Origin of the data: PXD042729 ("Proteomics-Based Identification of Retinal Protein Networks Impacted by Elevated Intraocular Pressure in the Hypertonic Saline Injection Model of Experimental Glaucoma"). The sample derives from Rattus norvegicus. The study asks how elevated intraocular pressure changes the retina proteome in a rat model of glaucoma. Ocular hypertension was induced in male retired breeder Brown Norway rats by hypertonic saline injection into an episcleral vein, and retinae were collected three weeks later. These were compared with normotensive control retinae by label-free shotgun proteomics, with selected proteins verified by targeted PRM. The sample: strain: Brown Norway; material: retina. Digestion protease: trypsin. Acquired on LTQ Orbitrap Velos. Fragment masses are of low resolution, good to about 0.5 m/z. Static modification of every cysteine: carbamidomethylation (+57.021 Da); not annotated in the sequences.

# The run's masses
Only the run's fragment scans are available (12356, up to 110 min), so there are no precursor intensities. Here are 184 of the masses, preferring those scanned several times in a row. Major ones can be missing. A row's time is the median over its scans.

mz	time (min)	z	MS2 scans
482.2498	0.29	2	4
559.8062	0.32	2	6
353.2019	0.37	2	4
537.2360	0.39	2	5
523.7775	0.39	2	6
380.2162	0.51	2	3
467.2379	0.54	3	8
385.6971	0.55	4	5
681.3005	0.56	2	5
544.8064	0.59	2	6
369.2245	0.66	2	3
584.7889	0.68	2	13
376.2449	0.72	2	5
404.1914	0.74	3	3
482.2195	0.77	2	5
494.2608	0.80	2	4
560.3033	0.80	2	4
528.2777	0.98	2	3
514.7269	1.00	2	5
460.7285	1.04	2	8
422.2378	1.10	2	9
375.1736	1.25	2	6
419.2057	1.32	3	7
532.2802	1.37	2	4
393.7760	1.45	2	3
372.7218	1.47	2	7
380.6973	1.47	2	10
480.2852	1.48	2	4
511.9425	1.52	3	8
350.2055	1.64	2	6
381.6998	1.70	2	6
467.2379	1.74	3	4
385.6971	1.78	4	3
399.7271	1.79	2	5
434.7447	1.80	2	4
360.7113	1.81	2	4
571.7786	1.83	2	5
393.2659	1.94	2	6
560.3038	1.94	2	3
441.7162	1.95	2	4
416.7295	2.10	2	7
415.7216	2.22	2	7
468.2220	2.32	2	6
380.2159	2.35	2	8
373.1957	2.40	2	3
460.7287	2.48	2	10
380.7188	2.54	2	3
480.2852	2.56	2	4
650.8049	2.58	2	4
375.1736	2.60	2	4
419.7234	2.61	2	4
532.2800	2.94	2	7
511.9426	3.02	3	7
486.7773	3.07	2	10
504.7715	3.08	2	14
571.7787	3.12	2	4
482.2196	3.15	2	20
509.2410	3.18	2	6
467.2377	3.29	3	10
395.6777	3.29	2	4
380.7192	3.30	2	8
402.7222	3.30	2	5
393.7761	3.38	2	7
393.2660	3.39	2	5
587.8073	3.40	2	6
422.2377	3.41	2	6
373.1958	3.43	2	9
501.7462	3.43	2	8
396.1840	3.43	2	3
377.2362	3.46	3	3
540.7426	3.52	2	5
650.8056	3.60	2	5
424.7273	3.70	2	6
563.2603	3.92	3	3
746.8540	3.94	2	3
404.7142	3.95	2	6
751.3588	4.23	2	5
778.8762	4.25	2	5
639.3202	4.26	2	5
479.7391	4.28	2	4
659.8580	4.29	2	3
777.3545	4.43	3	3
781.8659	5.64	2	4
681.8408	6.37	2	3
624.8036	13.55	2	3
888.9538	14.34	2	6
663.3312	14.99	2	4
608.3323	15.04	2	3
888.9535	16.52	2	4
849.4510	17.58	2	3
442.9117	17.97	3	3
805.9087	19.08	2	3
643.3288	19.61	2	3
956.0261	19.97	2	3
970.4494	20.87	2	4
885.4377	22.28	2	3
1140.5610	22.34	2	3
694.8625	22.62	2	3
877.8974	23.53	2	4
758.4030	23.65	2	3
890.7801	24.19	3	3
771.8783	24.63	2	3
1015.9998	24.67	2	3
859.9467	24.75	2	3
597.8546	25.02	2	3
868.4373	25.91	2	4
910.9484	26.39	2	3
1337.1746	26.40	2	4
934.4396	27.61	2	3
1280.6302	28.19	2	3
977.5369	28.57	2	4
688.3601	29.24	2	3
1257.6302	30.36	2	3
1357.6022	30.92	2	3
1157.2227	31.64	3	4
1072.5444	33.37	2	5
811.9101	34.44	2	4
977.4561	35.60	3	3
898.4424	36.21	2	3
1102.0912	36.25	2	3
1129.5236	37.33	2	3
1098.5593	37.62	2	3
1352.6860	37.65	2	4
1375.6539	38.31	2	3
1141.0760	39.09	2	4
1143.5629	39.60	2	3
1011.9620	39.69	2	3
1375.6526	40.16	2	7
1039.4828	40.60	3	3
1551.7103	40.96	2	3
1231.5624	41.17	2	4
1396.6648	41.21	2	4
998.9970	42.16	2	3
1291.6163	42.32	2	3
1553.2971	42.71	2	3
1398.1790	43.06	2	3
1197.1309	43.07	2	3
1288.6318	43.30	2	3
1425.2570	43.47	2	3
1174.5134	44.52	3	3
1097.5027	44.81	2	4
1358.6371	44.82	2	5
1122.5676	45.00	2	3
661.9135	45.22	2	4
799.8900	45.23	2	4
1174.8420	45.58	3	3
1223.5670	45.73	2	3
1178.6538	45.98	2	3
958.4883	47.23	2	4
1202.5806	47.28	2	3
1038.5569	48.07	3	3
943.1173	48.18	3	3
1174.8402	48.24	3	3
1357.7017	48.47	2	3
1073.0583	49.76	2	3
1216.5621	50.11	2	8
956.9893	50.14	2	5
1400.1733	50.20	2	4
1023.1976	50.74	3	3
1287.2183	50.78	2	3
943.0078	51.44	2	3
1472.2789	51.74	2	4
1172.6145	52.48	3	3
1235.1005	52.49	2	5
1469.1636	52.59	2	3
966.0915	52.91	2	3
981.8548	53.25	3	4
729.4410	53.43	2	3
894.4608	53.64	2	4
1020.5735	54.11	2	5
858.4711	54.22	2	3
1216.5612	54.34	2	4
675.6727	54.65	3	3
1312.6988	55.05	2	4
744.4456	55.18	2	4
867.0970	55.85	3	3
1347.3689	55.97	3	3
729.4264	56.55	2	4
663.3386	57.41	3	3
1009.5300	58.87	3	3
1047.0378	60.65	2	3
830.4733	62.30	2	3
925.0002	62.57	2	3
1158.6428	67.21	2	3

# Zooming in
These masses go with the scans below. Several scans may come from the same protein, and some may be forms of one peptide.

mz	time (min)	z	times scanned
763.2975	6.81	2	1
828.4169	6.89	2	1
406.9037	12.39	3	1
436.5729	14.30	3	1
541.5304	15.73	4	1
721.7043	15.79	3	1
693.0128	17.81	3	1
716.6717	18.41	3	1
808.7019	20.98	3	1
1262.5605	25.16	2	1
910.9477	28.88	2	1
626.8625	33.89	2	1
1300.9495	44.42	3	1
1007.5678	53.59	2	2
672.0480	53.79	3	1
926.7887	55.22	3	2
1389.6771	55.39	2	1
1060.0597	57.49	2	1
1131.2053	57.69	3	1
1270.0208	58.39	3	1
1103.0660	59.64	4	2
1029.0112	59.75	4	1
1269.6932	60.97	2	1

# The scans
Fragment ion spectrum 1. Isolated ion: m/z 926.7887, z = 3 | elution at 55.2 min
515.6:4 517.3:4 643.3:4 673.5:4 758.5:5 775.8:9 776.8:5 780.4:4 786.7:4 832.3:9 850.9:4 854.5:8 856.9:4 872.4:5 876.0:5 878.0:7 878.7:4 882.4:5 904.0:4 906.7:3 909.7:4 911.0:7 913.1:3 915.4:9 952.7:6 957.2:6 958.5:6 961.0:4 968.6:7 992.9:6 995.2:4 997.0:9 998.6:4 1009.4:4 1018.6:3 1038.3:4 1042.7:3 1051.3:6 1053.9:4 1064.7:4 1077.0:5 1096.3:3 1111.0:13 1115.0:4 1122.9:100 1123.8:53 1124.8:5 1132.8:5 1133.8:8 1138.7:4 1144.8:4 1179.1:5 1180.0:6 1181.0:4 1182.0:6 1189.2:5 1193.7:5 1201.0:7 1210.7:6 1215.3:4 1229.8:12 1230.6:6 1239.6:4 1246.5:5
Proposed peptide: CCTLPEAQRLPCVEDYLSAILNR [secure]
Fragment annotation: 775.8 = y13 2+, 832.3 = b7 or y14 2+, 915.4 = b15 2+, 997.0 = b16 2+, 1064.7 = y9, 1122.9 = y19 2+, 1193.7 = y10, 1229.8 = y21 2+

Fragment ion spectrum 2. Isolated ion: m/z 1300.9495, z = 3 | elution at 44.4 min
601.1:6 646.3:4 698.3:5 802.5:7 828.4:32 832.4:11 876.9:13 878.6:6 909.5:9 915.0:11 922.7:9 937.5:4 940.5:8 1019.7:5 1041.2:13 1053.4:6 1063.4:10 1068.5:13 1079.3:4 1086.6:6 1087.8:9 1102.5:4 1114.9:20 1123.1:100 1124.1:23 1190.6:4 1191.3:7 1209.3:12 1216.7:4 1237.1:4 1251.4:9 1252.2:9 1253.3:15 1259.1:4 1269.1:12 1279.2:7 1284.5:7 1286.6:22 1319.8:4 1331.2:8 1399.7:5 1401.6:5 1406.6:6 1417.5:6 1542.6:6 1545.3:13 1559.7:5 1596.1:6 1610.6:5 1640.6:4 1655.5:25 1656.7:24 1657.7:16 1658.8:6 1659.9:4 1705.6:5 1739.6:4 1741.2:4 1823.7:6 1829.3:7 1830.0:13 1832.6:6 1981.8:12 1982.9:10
Proposed peptide: KYEATLEKCCAEGDPPACYGTVLAEFQPLVEEPK as its M+1 isotope [probable]
Fragment annotation: 601.1 = y5, 828.4 = b14 2+, 876.9 = b15 2+, 1041.2 = b18 2+, 1068.5 = y9-H2O, 1123.1 = y20 2+, 1209.3 = y22 2+, 1251.4 = b22 2+, 1286.6 = y11, 1399.7 = y12, 1545.3 = b27 2+, 1655.5 = b14, 1656.7 = y15, 1657.7 = y15 iso1, 1832.6 = b16-NH3

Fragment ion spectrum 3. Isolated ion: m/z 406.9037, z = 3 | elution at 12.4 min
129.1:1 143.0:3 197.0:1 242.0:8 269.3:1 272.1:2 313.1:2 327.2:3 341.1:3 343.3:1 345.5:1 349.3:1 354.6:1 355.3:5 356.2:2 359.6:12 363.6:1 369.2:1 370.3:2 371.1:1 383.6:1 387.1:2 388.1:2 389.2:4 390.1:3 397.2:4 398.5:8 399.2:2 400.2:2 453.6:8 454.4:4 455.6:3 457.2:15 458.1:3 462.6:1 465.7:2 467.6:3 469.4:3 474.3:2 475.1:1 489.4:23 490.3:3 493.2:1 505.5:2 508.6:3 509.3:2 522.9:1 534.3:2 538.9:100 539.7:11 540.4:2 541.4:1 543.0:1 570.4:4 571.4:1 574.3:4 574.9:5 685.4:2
Proposed peptide: unassigned

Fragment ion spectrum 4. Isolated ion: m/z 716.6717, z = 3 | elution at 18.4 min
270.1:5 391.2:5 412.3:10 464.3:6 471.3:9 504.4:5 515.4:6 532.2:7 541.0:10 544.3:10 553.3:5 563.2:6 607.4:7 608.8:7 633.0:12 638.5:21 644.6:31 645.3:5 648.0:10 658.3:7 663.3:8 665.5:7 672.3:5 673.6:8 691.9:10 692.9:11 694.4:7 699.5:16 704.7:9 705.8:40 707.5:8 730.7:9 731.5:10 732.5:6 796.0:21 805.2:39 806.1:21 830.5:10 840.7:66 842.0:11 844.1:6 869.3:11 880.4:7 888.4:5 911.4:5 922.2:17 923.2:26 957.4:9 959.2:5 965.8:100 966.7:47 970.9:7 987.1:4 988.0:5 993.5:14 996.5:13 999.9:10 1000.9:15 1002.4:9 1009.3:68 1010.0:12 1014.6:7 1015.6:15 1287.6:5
Proposed peptide: unidentified

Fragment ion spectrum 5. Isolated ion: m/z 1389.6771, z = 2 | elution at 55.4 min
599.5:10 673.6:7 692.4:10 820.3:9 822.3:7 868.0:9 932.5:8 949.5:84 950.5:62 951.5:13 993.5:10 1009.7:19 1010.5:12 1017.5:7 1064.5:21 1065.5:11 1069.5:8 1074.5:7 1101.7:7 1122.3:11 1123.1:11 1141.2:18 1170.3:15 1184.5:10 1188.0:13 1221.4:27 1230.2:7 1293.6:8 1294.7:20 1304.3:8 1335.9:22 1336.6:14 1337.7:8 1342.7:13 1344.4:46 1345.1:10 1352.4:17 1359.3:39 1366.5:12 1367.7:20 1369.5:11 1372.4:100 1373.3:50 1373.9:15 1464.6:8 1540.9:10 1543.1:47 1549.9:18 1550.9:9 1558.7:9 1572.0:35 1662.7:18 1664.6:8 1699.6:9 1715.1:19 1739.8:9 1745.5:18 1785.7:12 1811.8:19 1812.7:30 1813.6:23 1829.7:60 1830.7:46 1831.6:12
Proposed peptide: CCTLPEAQRLPCVEDYLSAILNR [probable]
Fragment annotation: 673.6 = y6, 932.5 = y8-NH3 or a8, 949.5 = y8, 950.5 = y8 iso1, 1009.7 = y17 2+, 1064.5 = y9, 1065.5 = y9 iso1, 1074.5 = y18 2+, 1293.6 = b22-H2O 2+, 1549.9 = y13, 1550.9 = y13 iso1, 1662.7 = y14, 1811.8 = b15-H2O, 1812.7 = b15-NH3, 1813.6 = b15-NH3 iso1, 1829.7 = b15, 1830.7 = b15 iso1

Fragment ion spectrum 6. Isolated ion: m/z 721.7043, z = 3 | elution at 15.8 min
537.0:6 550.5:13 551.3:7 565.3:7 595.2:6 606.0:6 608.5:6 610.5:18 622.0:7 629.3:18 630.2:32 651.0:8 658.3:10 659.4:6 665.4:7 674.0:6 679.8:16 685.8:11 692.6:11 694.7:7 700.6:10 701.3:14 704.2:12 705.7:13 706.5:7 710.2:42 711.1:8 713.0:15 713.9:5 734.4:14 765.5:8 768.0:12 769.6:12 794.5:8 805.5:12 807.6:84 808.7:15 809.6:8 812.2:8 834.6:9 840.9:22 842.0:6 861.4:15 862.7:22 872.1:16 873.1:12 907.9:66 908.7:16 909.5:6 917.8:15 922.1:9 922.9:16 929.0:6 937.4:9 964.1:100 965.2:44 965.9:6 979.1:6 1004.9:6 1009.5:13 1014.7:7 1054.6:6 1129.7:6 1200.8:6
Proposed peptide: VHLAEPSGDPARECKEIVR [probable]
Fragment annotation: 629.3 = y10 2+ or b6-H2O, 734.4 = b7, 807.6 = y14 2+, 872.1 = y15 2+, 907.9 = y16 2+, 964.1 = y17 2+

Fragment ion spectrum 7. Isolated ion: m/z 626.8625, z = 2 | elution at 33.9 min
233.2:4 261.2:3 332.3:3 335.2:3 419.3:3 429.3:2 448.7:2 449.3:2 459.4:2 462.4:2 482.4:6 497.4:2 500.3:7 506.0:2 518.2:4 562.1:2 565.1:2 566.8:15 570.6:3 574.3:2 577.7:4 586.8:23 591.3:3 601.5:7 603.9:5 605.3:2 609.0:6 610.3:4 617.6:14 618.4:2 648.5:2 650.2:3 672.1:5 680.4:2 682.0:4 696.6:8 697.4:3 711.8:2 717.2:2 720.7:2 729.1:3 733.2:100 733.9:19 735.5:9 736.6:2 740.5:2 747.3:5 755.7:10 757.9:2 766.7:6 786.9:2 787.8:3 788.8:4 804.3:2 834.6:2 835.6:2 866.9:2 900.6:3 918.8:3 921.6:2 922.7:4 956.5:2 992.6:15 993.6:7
Proposed peptide: FLASVSTVLTSK [secure]
Fragment annotation: 233.2 = a2, 261.2 = b2, 332.3 = b3, 335.2 = y3, 419.3 = b4, 500.3 = b5-H2O, 605.3 = b6, 617.6 = precursor-H2O 2+, 735.5 = y7, 736.6 = y7 iso1, 900.6 = b9-H2O, 921.6 = y9, 992.6 = y10, 993.6 = y10 iso1

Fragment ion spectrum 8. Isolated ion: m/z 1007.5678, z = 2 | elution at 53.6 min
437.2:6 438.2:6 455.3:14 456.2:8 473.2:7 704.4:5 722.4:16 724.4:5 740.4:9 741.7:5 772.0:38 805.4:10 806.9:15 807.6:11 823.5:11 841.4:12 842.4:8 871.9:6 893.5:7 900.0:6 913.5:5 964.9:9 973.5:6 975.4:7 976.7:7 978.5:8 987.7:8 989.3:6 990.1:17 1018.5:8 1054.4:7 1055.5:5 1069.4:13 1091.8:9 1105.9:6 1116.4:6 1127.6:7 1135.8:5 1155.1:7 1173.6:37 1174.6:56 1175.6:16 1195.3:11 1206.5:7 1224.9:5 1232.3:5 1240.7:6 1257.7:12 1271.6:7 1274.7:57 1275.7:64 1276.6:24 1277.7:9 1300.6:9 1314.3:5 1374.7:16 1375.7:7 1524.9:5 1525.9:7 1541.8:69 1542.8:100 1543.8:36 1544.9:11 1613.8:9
Proposed peptide: AAGTTAPAVTPAADALYVLLK [probable]
Fragment annotation: 455.3 = y4-NH3 or b6-H2O, 473.2 = b6, 722.4 = b9-H2O, 740.4 = b9, 806.9 = y16 2+, 823.5 = b10-H2O, 841.4 = b10, 1173.6 = y11, 1257.7 = y12-NH3, 1274.7 = y12, 1541.8 = y15, 1542.8 = b17, 1543.8 = b17 iso1, 1613.8 = a18

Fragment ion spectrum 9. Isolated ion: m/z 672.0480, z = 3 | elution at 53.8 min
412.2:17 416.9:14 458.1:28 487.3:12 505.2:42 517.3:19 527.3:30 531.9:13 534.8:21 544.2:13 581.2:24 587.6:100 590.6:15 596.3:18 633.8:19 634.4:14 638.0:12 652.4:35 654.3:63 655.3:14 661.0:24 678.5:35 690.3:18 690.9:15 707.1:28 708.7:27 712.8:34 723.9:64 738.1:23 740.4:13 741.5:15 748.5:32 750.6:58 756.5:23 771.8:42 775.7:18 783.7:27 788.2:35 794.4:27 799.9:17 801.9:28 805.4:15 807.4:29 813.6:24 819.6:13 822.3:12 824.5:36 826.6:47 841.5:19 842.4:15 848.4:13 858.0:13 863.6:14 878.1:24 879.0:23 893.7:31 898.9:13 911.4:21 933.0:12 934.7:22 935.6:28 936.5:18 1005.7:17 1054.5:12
Proposed peptide: AAGTTAPAVTPAADALYVLLK [probable]
Fragment annotation: 505.2 = b12 2+, 587.6 = y11 2+, 633.8 = b15 2+, 638.0 = y12 2+, 690.3 = b16 2+, 740.4 = b9, 748.5 = y6, 771.8 = y15 2+ or b17 2+, 819.6 = y7, 841.5 = b10, 878.1 = b19 2+, 934.7 = y8 or b20 2+, 1005.7 = y9

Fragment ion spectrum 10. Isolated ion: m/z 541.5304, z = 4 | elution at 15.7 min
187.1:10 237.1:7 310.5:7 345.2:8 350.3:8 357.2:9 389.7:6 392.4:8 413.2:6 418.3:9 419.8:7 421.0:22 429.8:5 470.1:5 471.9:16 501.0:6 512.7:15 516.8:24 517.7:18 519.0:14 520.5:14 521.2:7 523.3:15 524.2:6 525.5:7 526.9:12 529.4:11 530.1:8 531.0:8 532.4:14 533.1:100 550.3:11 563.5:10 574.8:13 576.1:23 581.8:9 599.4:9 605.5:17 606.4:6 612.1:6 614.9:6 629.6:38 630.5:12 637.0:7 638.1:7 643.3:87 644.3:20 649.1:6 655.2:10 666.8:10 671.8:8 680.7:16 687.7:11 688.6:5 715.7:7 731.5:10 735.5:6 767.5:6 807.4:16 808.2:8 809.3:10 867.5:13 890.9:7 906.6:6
Proposed peptide: VHLAEPSGDPARECKEIVR [secure]
Fragment annotation: 237.1 = b2, 350.3 = b3, 421.0 = b4, 581.8 = y15 3+, 605.5 = y16 3+, 629.6 = y10 2+, 643.3 = y17 3+, 680.7 = b13 2+, 807.4 = y14 2+

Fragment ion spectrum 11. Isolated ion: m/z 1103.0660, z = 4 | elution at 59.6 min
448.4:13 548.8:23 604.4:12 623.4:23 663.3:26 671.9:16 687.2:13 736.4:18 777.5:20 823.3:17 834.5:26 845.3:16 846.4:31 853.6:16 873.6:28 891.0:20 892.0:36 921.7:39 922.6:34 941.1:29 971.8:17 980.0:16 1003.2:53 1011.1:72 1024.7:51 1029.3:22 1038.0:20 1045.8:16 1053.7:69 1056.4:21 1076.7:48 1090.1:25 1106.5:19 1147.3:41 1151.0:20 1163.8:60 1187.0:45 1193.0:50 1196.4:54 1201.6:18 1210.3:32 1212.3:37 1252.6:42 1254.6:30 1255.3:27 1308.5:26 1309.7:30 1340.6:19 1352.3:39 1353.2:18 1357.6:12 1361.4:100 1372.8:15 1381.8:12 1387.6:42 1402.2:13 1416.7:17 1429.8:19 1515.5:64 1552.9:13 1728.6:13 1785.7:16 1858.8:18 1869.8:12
Proposed peptide: FLSHCLLVTLACHHPGDFTPAMHASLDKFLASVSTVLTSK [probable]
Fragment annotation: 448.4 = y4, 834.5 = y8, 845.3 = b14 2+, 921.7 = y9, 980.0 = b17 2+, 1053.7 = y20 2+ or b18 2+, 1147.3 = y32 3+, 1163.8 = b31 3+, 1252.6 = y12, 1254.6 = b34 3+, 1357.6 = b24 2+, 1515.5 = b27 2+, 1552.9 = b13

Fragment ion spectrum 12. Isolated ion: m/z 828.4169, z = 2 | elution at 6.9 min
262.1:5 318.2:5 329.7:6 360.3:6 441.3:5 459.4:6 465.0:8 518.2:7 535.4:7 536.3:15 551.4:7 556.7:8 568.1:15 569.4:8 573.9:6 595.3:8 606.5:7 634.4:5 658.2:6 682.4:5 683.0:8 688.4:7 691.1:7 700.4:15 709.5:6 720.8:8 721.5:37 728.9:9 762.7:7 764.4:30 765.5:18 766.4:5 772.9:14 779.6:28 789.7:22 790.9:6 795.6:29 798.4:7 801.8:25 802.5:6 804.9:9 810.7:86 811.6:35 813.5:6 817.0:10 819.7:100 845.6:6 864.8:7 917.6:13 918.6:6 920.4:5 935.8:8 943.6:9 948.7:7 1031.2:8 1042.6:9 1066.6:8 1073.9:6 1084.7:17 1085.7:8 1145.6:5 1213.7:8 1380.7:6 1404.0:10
Proposed peptide: EANKEHLLGSTAEEK [probable]
Fragment annotation: 709.5 = b6, 721.5 = y7, 764.4 = y14 2+, 819.7 = precursor-H2O 2+, 917.6 = b8-H2O, 935.8 = b8, 1066.6 = y10-H2O, 1084.7 = y10, 1085.7 = y10 iso1, 1213.7 = y11, 1380.7 = b13

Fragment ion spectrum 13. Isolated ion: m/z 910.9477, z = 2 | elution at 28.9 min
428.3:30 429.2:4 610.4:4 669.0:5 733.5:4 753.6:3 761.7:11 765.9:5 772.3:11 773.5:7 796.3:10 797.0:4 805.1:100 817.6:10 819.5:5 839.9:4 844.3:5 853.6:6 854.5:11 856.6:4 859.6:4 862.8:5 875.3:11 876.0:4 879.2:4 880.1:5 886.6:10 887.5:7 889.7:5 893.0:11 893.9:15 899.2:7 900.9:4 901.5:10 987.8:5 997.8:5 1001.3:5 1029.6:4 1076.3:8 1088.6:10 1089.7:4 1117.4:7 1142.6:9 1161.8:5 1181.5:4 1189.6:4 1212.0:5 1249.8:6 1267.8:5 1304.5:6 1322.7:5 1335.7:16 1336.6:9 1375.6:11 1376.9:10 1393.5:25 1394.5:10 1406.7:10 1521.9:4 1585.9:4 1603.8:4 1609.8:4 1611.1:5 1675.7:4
Proposed peptide: unknown

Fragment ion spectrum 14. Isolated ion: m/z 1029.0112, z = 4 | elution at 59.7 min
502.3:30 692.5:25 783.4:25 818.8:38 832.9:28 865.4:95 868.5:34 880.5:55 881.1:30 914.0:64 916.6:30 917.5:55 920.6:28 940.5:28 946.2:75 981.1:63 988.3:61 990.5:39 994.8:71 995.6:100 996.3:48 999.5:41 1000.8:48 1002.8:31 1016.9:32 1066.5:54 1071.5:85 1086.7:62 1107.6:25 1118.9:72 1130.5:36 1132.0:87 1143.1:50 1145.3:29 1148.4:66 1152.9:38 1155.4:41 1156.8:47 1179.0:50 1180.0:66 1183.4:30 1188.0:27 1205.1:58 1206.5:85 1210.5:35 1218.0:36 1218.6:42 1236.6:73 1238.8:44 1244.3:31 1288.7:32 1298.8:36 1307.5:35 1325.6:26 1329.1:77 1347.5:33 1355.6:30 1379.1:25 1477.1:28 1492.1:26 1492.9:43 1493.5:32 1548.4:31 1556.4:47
Proposed peptide: KFDLGQDVIDFTGHALALYRTDDYLDQPCLETINR [probable]
Fragment annotation: 1086.7 = y17 2+, 1130.5 = y9, 1143.1 = y18 2+, 1179.0 = y19 2+, 1329.1 = y34 3+, 1492.1 = b26 2+ or y25 2+, 1556.4 = b27 2+

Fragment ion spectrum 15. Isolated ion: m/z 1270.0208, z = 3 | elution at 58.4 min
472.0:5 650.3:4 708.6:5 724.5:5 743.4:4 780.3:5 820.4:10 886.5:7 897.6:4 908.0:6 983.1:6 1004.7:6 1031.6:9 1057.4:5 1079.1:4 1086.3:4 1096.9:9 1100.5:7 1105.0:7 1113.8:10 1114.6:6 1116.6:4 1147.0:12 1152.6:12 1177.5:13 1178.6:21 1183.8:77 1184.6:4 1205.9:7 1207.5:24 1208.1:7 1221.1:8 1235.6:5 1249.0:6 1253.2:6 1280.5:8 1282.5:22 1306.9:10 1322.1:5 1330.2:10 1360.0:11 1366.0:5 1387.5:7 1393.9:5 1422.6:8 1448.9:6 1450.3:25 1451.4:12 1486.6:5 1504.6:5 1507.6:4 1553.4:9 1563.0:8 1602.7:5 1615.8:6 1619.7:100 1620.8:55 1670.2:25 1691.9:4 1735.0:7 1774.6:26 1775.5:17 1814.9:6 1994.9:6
Proposed peptide: TSAPGGVPLQPQELEFTKLPN(deam)GLVIASLENYAPLSR [favoured]
Fragment annotation: 780.3 = b9, 820.4 = y7, 908.0 = y17 2+, 1079.1 = y20 2+, 1113.8 = y30 3+, 1116.6 = b12-NH3, 1152.6 = y21 2+, 1183.8 = y33 3+, 1207.5 = y34 3+, 1330.2 = b26 2+, 1504.6 = b15, 1619.7 = y29 2+, 1814.9 = y17

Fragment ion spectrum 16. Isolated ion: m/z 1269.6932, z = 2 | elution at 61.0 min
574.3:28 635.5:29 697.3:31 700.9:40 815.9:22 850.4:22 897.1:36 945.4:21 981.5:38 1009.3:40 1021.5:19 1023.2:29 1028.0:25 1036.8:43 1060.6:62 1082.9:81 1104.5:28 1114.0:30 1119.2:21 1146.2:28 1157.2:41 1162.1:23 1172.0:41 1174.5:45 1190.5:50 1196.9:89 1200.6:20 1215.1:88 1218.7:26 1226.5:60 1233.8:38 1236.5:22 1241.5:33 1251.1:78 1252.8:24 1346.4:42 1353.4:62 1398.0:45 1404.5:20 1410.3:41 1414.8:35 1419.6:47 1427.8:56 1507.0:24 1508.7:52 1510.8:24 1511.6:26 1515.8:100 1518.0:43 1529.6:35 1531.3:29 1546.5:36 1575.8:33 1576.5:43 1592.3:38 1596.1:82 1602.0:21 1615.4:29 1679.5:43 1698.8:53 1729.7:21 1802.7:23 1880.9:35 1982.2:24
Proposed peptide: CAEIFVGGQSIGKLGVLHPDVITK [probable]
Fragment annotation: 945.4 = b9-NH3, 1021.5 = y9 or a10, 1146.2 = b22 2+, 1729.7 = b17

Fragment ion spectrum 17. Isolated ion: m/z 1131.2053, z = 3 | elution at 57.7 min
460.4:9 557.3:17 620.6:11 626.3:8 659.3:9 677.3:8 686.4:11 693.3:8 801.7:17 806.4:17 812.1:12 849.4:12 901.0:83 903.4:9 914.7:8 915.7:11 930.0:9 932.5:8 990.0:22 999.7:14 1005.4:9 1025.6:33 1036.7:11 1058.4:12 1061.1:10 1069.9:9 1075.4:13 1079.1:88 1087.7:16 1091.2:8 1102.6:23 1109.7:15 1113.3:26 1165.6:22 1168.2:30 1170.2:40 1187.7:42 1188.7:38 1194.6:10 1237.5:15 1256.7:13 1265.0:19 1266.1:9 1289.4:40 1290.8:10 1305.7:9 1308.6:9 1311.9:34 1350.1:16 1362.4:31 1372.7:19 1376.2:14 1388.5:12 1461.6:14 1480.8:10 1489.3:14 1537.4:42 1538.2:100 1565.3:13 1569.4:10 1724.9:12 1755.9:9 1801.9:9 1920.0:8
Proposed peptide: ASCPNLEFVGLMTIGSFGHDLSQGPNPDFQR [probable]
Fragment annotation: 460.4 = b8 2+, 620.6 = y17 3+, 626.3 = b6-NH3, 930.0 = y17 2+, 932.5 = b18-H2O 2+, 1025.6 = y28 3+, 1075.4 = b10, 1102.6 = y20 2+, 1187.7 = y22 2+, 1237.5 = y23 2+, 1308.6 = b25 2+, 1537.4 = y28 2+, 1801.9 = y16

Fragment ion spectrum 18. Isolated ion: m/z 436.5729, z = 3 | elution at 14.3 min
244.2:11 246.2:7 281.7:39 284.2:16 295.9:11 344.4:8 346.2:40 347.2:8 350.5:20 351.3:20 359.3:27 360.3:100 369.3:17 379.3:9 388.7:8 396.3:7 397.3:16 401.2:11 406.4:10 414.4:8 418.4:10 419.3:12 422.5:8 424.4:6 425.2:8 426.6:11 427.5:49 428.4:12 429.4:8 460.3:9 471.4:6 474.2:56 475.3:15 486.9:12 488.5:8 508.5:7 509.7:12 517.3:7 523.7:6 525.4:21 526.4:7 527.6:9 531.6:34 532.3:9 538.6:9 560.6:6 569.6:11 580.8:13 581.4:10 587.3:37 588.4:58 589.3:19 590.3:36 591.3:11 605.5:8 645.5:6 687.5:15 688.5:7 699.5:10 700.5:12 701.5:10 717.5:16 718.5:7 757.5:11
Proposed peptide: FKASGVEGADVVK as its M+1 isotope [favoured]
Fragment annotation: 295.9 = b6 2+, 359.3 = y7 2+, 360.3 = b7 2+, 388.7 = b8 2+, 424.4 = b9 2+, 460.3 = y4, 531.6 = b11 2+ or y5, 580.8 = y12 2+ or b12 2+, 588.4 = y6, 589.3 = y6 iso1, 590.3 = b6, 591.3 = b6 iso1, 717.5 = y7, 718.5 = y7 iso1

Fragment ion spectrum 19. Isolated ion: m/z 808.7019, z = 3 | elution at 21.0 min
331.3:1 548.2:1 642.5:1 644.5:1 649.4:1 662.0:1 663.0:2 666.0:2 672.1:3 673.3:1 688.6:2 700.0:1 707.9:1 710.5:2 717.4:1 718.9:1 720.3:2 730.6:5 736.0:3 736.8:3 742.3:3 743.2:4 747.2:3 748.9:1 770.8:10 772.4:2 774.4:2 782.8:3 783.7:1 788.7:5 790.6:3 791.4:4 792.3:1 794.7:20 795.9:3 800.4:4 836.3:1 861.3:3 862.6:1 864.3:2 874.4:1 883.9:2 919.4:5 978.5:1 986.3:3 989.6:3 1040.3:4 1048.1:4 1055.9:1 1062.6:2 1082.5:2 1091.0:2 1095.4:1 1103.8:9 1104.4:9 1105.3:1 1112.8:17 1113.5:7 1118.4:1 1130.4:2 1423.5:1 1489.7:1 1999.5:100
Proposed peptide: MAAGHGHEHGHGHGKMELPDYR [probable]
Fragment annotation: 742.3 = b15-H2O 2+, 774.4 = y6-H2O, 791.4 = b8, 986.3 = b19 2+, 1104.4 = b11-H2O, 1105.3 = b11-H2O iso1

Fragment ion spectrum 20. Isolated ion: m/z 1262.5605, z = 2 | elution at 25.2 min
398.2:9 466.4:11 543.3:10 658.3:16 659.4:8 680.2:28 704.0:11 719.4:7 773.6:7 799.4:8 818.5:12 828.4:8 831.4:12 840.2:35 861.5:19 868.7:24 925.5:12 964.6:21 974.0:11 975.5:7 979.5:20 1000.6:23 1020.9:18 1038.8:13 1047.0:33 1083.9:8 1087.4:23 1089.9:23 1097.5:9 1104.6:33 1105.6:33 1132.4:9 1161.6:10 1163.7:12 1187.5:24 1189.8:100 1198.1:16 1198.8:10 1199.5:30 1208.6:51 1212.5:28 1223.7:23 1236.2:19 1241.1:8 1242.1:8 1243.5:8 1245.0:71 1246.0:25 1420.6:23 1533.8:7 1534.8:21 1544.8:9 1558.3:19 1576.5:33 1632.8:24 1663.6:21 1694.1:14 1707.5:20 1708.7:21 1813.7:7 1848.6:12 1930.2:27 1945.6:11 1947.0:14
Proposed peptide: TCVADENAENCDKSIHTLFGDK [secure]
Fragment annotation: 466.4 = y4, 658.3 = b6-H2O, 659.4 = b6-H2O iso1, 680.2 = y6, 799.4 = y7-H2O, 861.5 = b8, 1047.0 = y18 2+, 1087.4 = b10-NH3, 1104.6 = b10, 1189.8 = b21 2+, 1243.5 = y11-NH3, 1420.6 = y12, 1534.8 = y13, 1576.5 = b14-H2O, 1663.6 = y14, 1707.5 = b15, 1848.6 = y16, 1945.6 = b17

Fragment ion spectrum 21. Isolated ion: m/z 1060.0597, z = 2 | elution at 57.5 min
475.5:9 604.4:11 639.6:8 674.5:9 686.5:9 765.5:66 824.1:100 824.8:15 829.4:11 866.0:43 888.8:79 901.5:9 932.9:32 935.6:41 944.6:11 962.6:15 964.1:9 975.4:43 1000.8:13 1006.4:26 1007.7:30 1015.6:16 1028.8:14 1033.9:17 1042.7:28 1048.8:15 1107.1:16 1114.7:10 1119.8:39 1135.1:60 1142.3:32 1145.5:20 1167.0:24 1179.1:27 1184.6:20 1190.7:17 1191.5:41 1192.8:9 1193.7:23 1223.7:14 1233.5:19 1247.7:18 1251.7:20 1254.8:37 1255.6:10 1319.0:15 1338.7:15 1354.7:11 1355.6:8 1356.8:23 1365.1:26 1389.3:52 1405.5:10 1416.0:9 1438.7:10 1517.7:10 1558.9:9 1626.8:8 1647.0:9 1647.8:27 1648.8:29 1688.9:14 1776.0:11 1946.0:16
Proposed peptide: MLVEPACGAALAAVYSGILGR [secure]
Fragment annotation: 765.5 = y7, 824.1 = y17 2+, 888.8 = y18 2+, 901.5 = a9, 935.6 = y9, 1000.8 = b10, 1119.8 = y11, 1184.6 = b12, 1190.7 = y12, 1319.0 = y14, 1354.7 = b14, 1355.6 = b14 iso1, 1517.7 = b15, 1647.0 = y17, 1776.0 = y18

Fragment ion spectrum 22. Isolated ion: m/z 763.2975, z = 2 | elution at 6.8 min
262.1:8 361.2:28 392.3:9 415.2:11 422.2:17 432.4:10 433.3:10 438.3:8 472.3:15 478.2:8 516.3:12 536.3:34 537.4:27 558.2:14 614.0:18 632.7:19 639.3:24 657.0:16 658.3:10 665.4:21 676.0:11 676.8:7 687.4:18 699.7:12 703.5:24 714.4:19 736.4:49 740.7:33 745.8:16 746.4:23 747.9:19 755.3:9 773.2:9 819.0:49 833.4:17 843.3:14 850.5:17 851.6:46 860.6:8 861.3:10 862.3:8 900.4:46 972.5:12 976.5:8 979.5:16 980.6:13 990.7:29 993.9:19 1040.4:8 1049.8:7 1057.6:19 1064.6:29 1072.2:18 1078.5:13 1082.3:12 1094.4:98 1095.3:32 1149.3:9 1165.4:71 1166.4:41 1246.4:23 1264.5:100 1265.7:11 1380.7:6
Against scan 20, the neutral mass is about 998.53 Da lighter. Recurring here: that scan's b8. Shifted by that mass: that scan's y12 to 422.2 (y3 here), y13 to 536.3 (y4 here), y14 to 665.4 (y5 here), y16 to 850.5 (y7 here).
Proposed peptide: TCVADENAENCDK [secure]
Fragment annotation: 361.2 = b3, 422.2 = y3, 536.3 = y4, 658.3 = b6-H2O, 665.4 = y5, 736.4 = y6, 773.2 = b7-NH3, 843.3 = b8-H2O, 850.5 = y7, 861.3 = b8, 972.5 = b9-H2O, 979.5 = y8, 1094.4 = y9, 1095.3 = y9 iso1, 1165.4 = y10, 1166.4 = y10 iso1, 1246.4 = b11-H2O, 1264.5 = y11 or b11

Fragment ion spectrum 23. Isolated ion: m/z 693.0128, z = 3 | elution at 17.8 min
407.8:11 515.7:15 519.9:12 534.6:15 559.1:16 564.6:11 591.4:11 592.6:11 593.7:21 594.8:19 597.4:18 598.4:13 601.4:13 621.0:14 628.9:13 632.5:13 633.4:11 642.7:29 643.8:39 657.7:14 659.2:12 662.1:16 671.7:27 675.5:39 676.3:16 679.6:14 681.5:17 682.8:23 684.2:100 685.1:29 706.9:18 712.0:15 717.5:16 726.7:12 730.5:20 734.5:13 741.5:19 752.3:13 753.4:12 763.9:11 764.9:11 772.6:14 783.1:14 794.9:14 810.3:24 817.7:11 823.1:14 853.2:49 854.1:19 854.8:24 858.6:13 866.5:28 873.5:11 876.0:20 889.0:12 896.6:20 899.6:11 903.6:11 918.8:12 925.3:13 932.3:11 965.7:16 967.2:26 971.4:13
Proposed peptide: LQKLNSEGELVDCGTSAQK [secure]
Fragment annotation: 591.4 = y6, 597.4 = b5, 684.2 = b6, 685.1 = b6 iso1, 772.6 = b14 2+, 823.1 = b15 2+, 866.5 = y8

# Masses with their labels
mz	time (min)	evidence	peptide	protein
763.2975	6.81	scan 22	TCVADENAENCDK	Alb
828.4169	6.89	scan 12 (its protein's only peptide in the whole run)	EANKEHLLGSTAEEK	Eef1e1 (rests on one peptide)
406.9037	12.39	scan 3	not assigned	-
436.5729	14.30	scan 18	FKASGVEGADVVK as its M+1 isotope (uncertain)	Hk1, if the peptide is right
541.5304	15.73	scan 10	VHLAEPSGDPARECKEIVR	Phpt1
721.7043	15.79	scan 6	VHLAEPSGDPARECKEIVR	Phpt1
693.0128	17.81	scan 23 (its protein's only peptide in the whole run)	LQKLNSEGELVDCGTSAQK	Spr (rests on one peptide)
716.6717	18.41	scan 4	not assigned	-
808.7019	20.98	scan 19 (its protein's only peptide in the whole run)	MAAGHGHEHGHGHGKMELPDYR	Ndufb3 (rests on one peptide)
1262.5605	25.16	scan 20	TCVADENAENCDKSIHTLFGDK	Alb
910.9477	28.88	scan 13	not assigned	-
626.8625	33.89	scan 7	FLASVSTVLTSK	Hba1 (or a close relative)
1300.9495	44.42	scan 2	KYEATLEKCCAEGDPPACYGTVLAEFQPLVEEPK as its M+1 isotope	Alb
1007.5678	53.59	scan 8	AAGTTAPAVTPAADALYVLLK	Gucy2e
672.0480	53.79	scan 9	AAGTTAPAVTPAADALYVLLK	Gucy2e
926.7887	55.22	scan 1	CCTLPEAQRLPCVEDYLSAILNR	Alb
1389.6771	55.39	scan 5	CCTLPEAQRLPCVEDYLSAILNR	Alb
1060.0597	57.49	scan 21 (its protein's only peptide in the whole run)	MLVEPACGAALAAVYSGILGR	Sdsl (rests on one peptide)
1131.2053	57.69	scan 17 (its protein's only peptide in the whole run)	ASCPNLEFVGLMTIGSFGHDLSQGPNPDFQR	Plpbp (rests on one peptide)
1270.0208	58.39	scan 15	TSAPGGVPLQPQELEFTKLPN(deam)GLVIASLENYAPLSR (uncertain)	Uqcrc2, if the peptide is right
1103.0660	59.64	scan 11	FLSHCLLVTLACHHPGDFTPAMHASLDKFLASVSTVLTSK	Hba1 (or a close relative)
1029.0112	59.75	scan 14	KFDLGQDVIDFTGHALALYRTDDYLDQPCLETINR	Gdi1
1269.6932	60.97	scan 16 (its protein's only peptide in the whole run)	CAEIFVGGQSIGKLGVLHPDVITK	Farsb (rests on one peptide)

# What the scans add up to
- Scans 1, 2, 5, 20 and 22: 4 peptides of Albumin (Alb, P02770). These scans cover residues 76-97, 376-409 and 461-483 of its 608 residues.
- Scans 7 and 11: 2 peptides of Hemoglobin subunit alpha-1/2 (Hba1, P01946). These scans cover residues 101-140 of its 142 residues.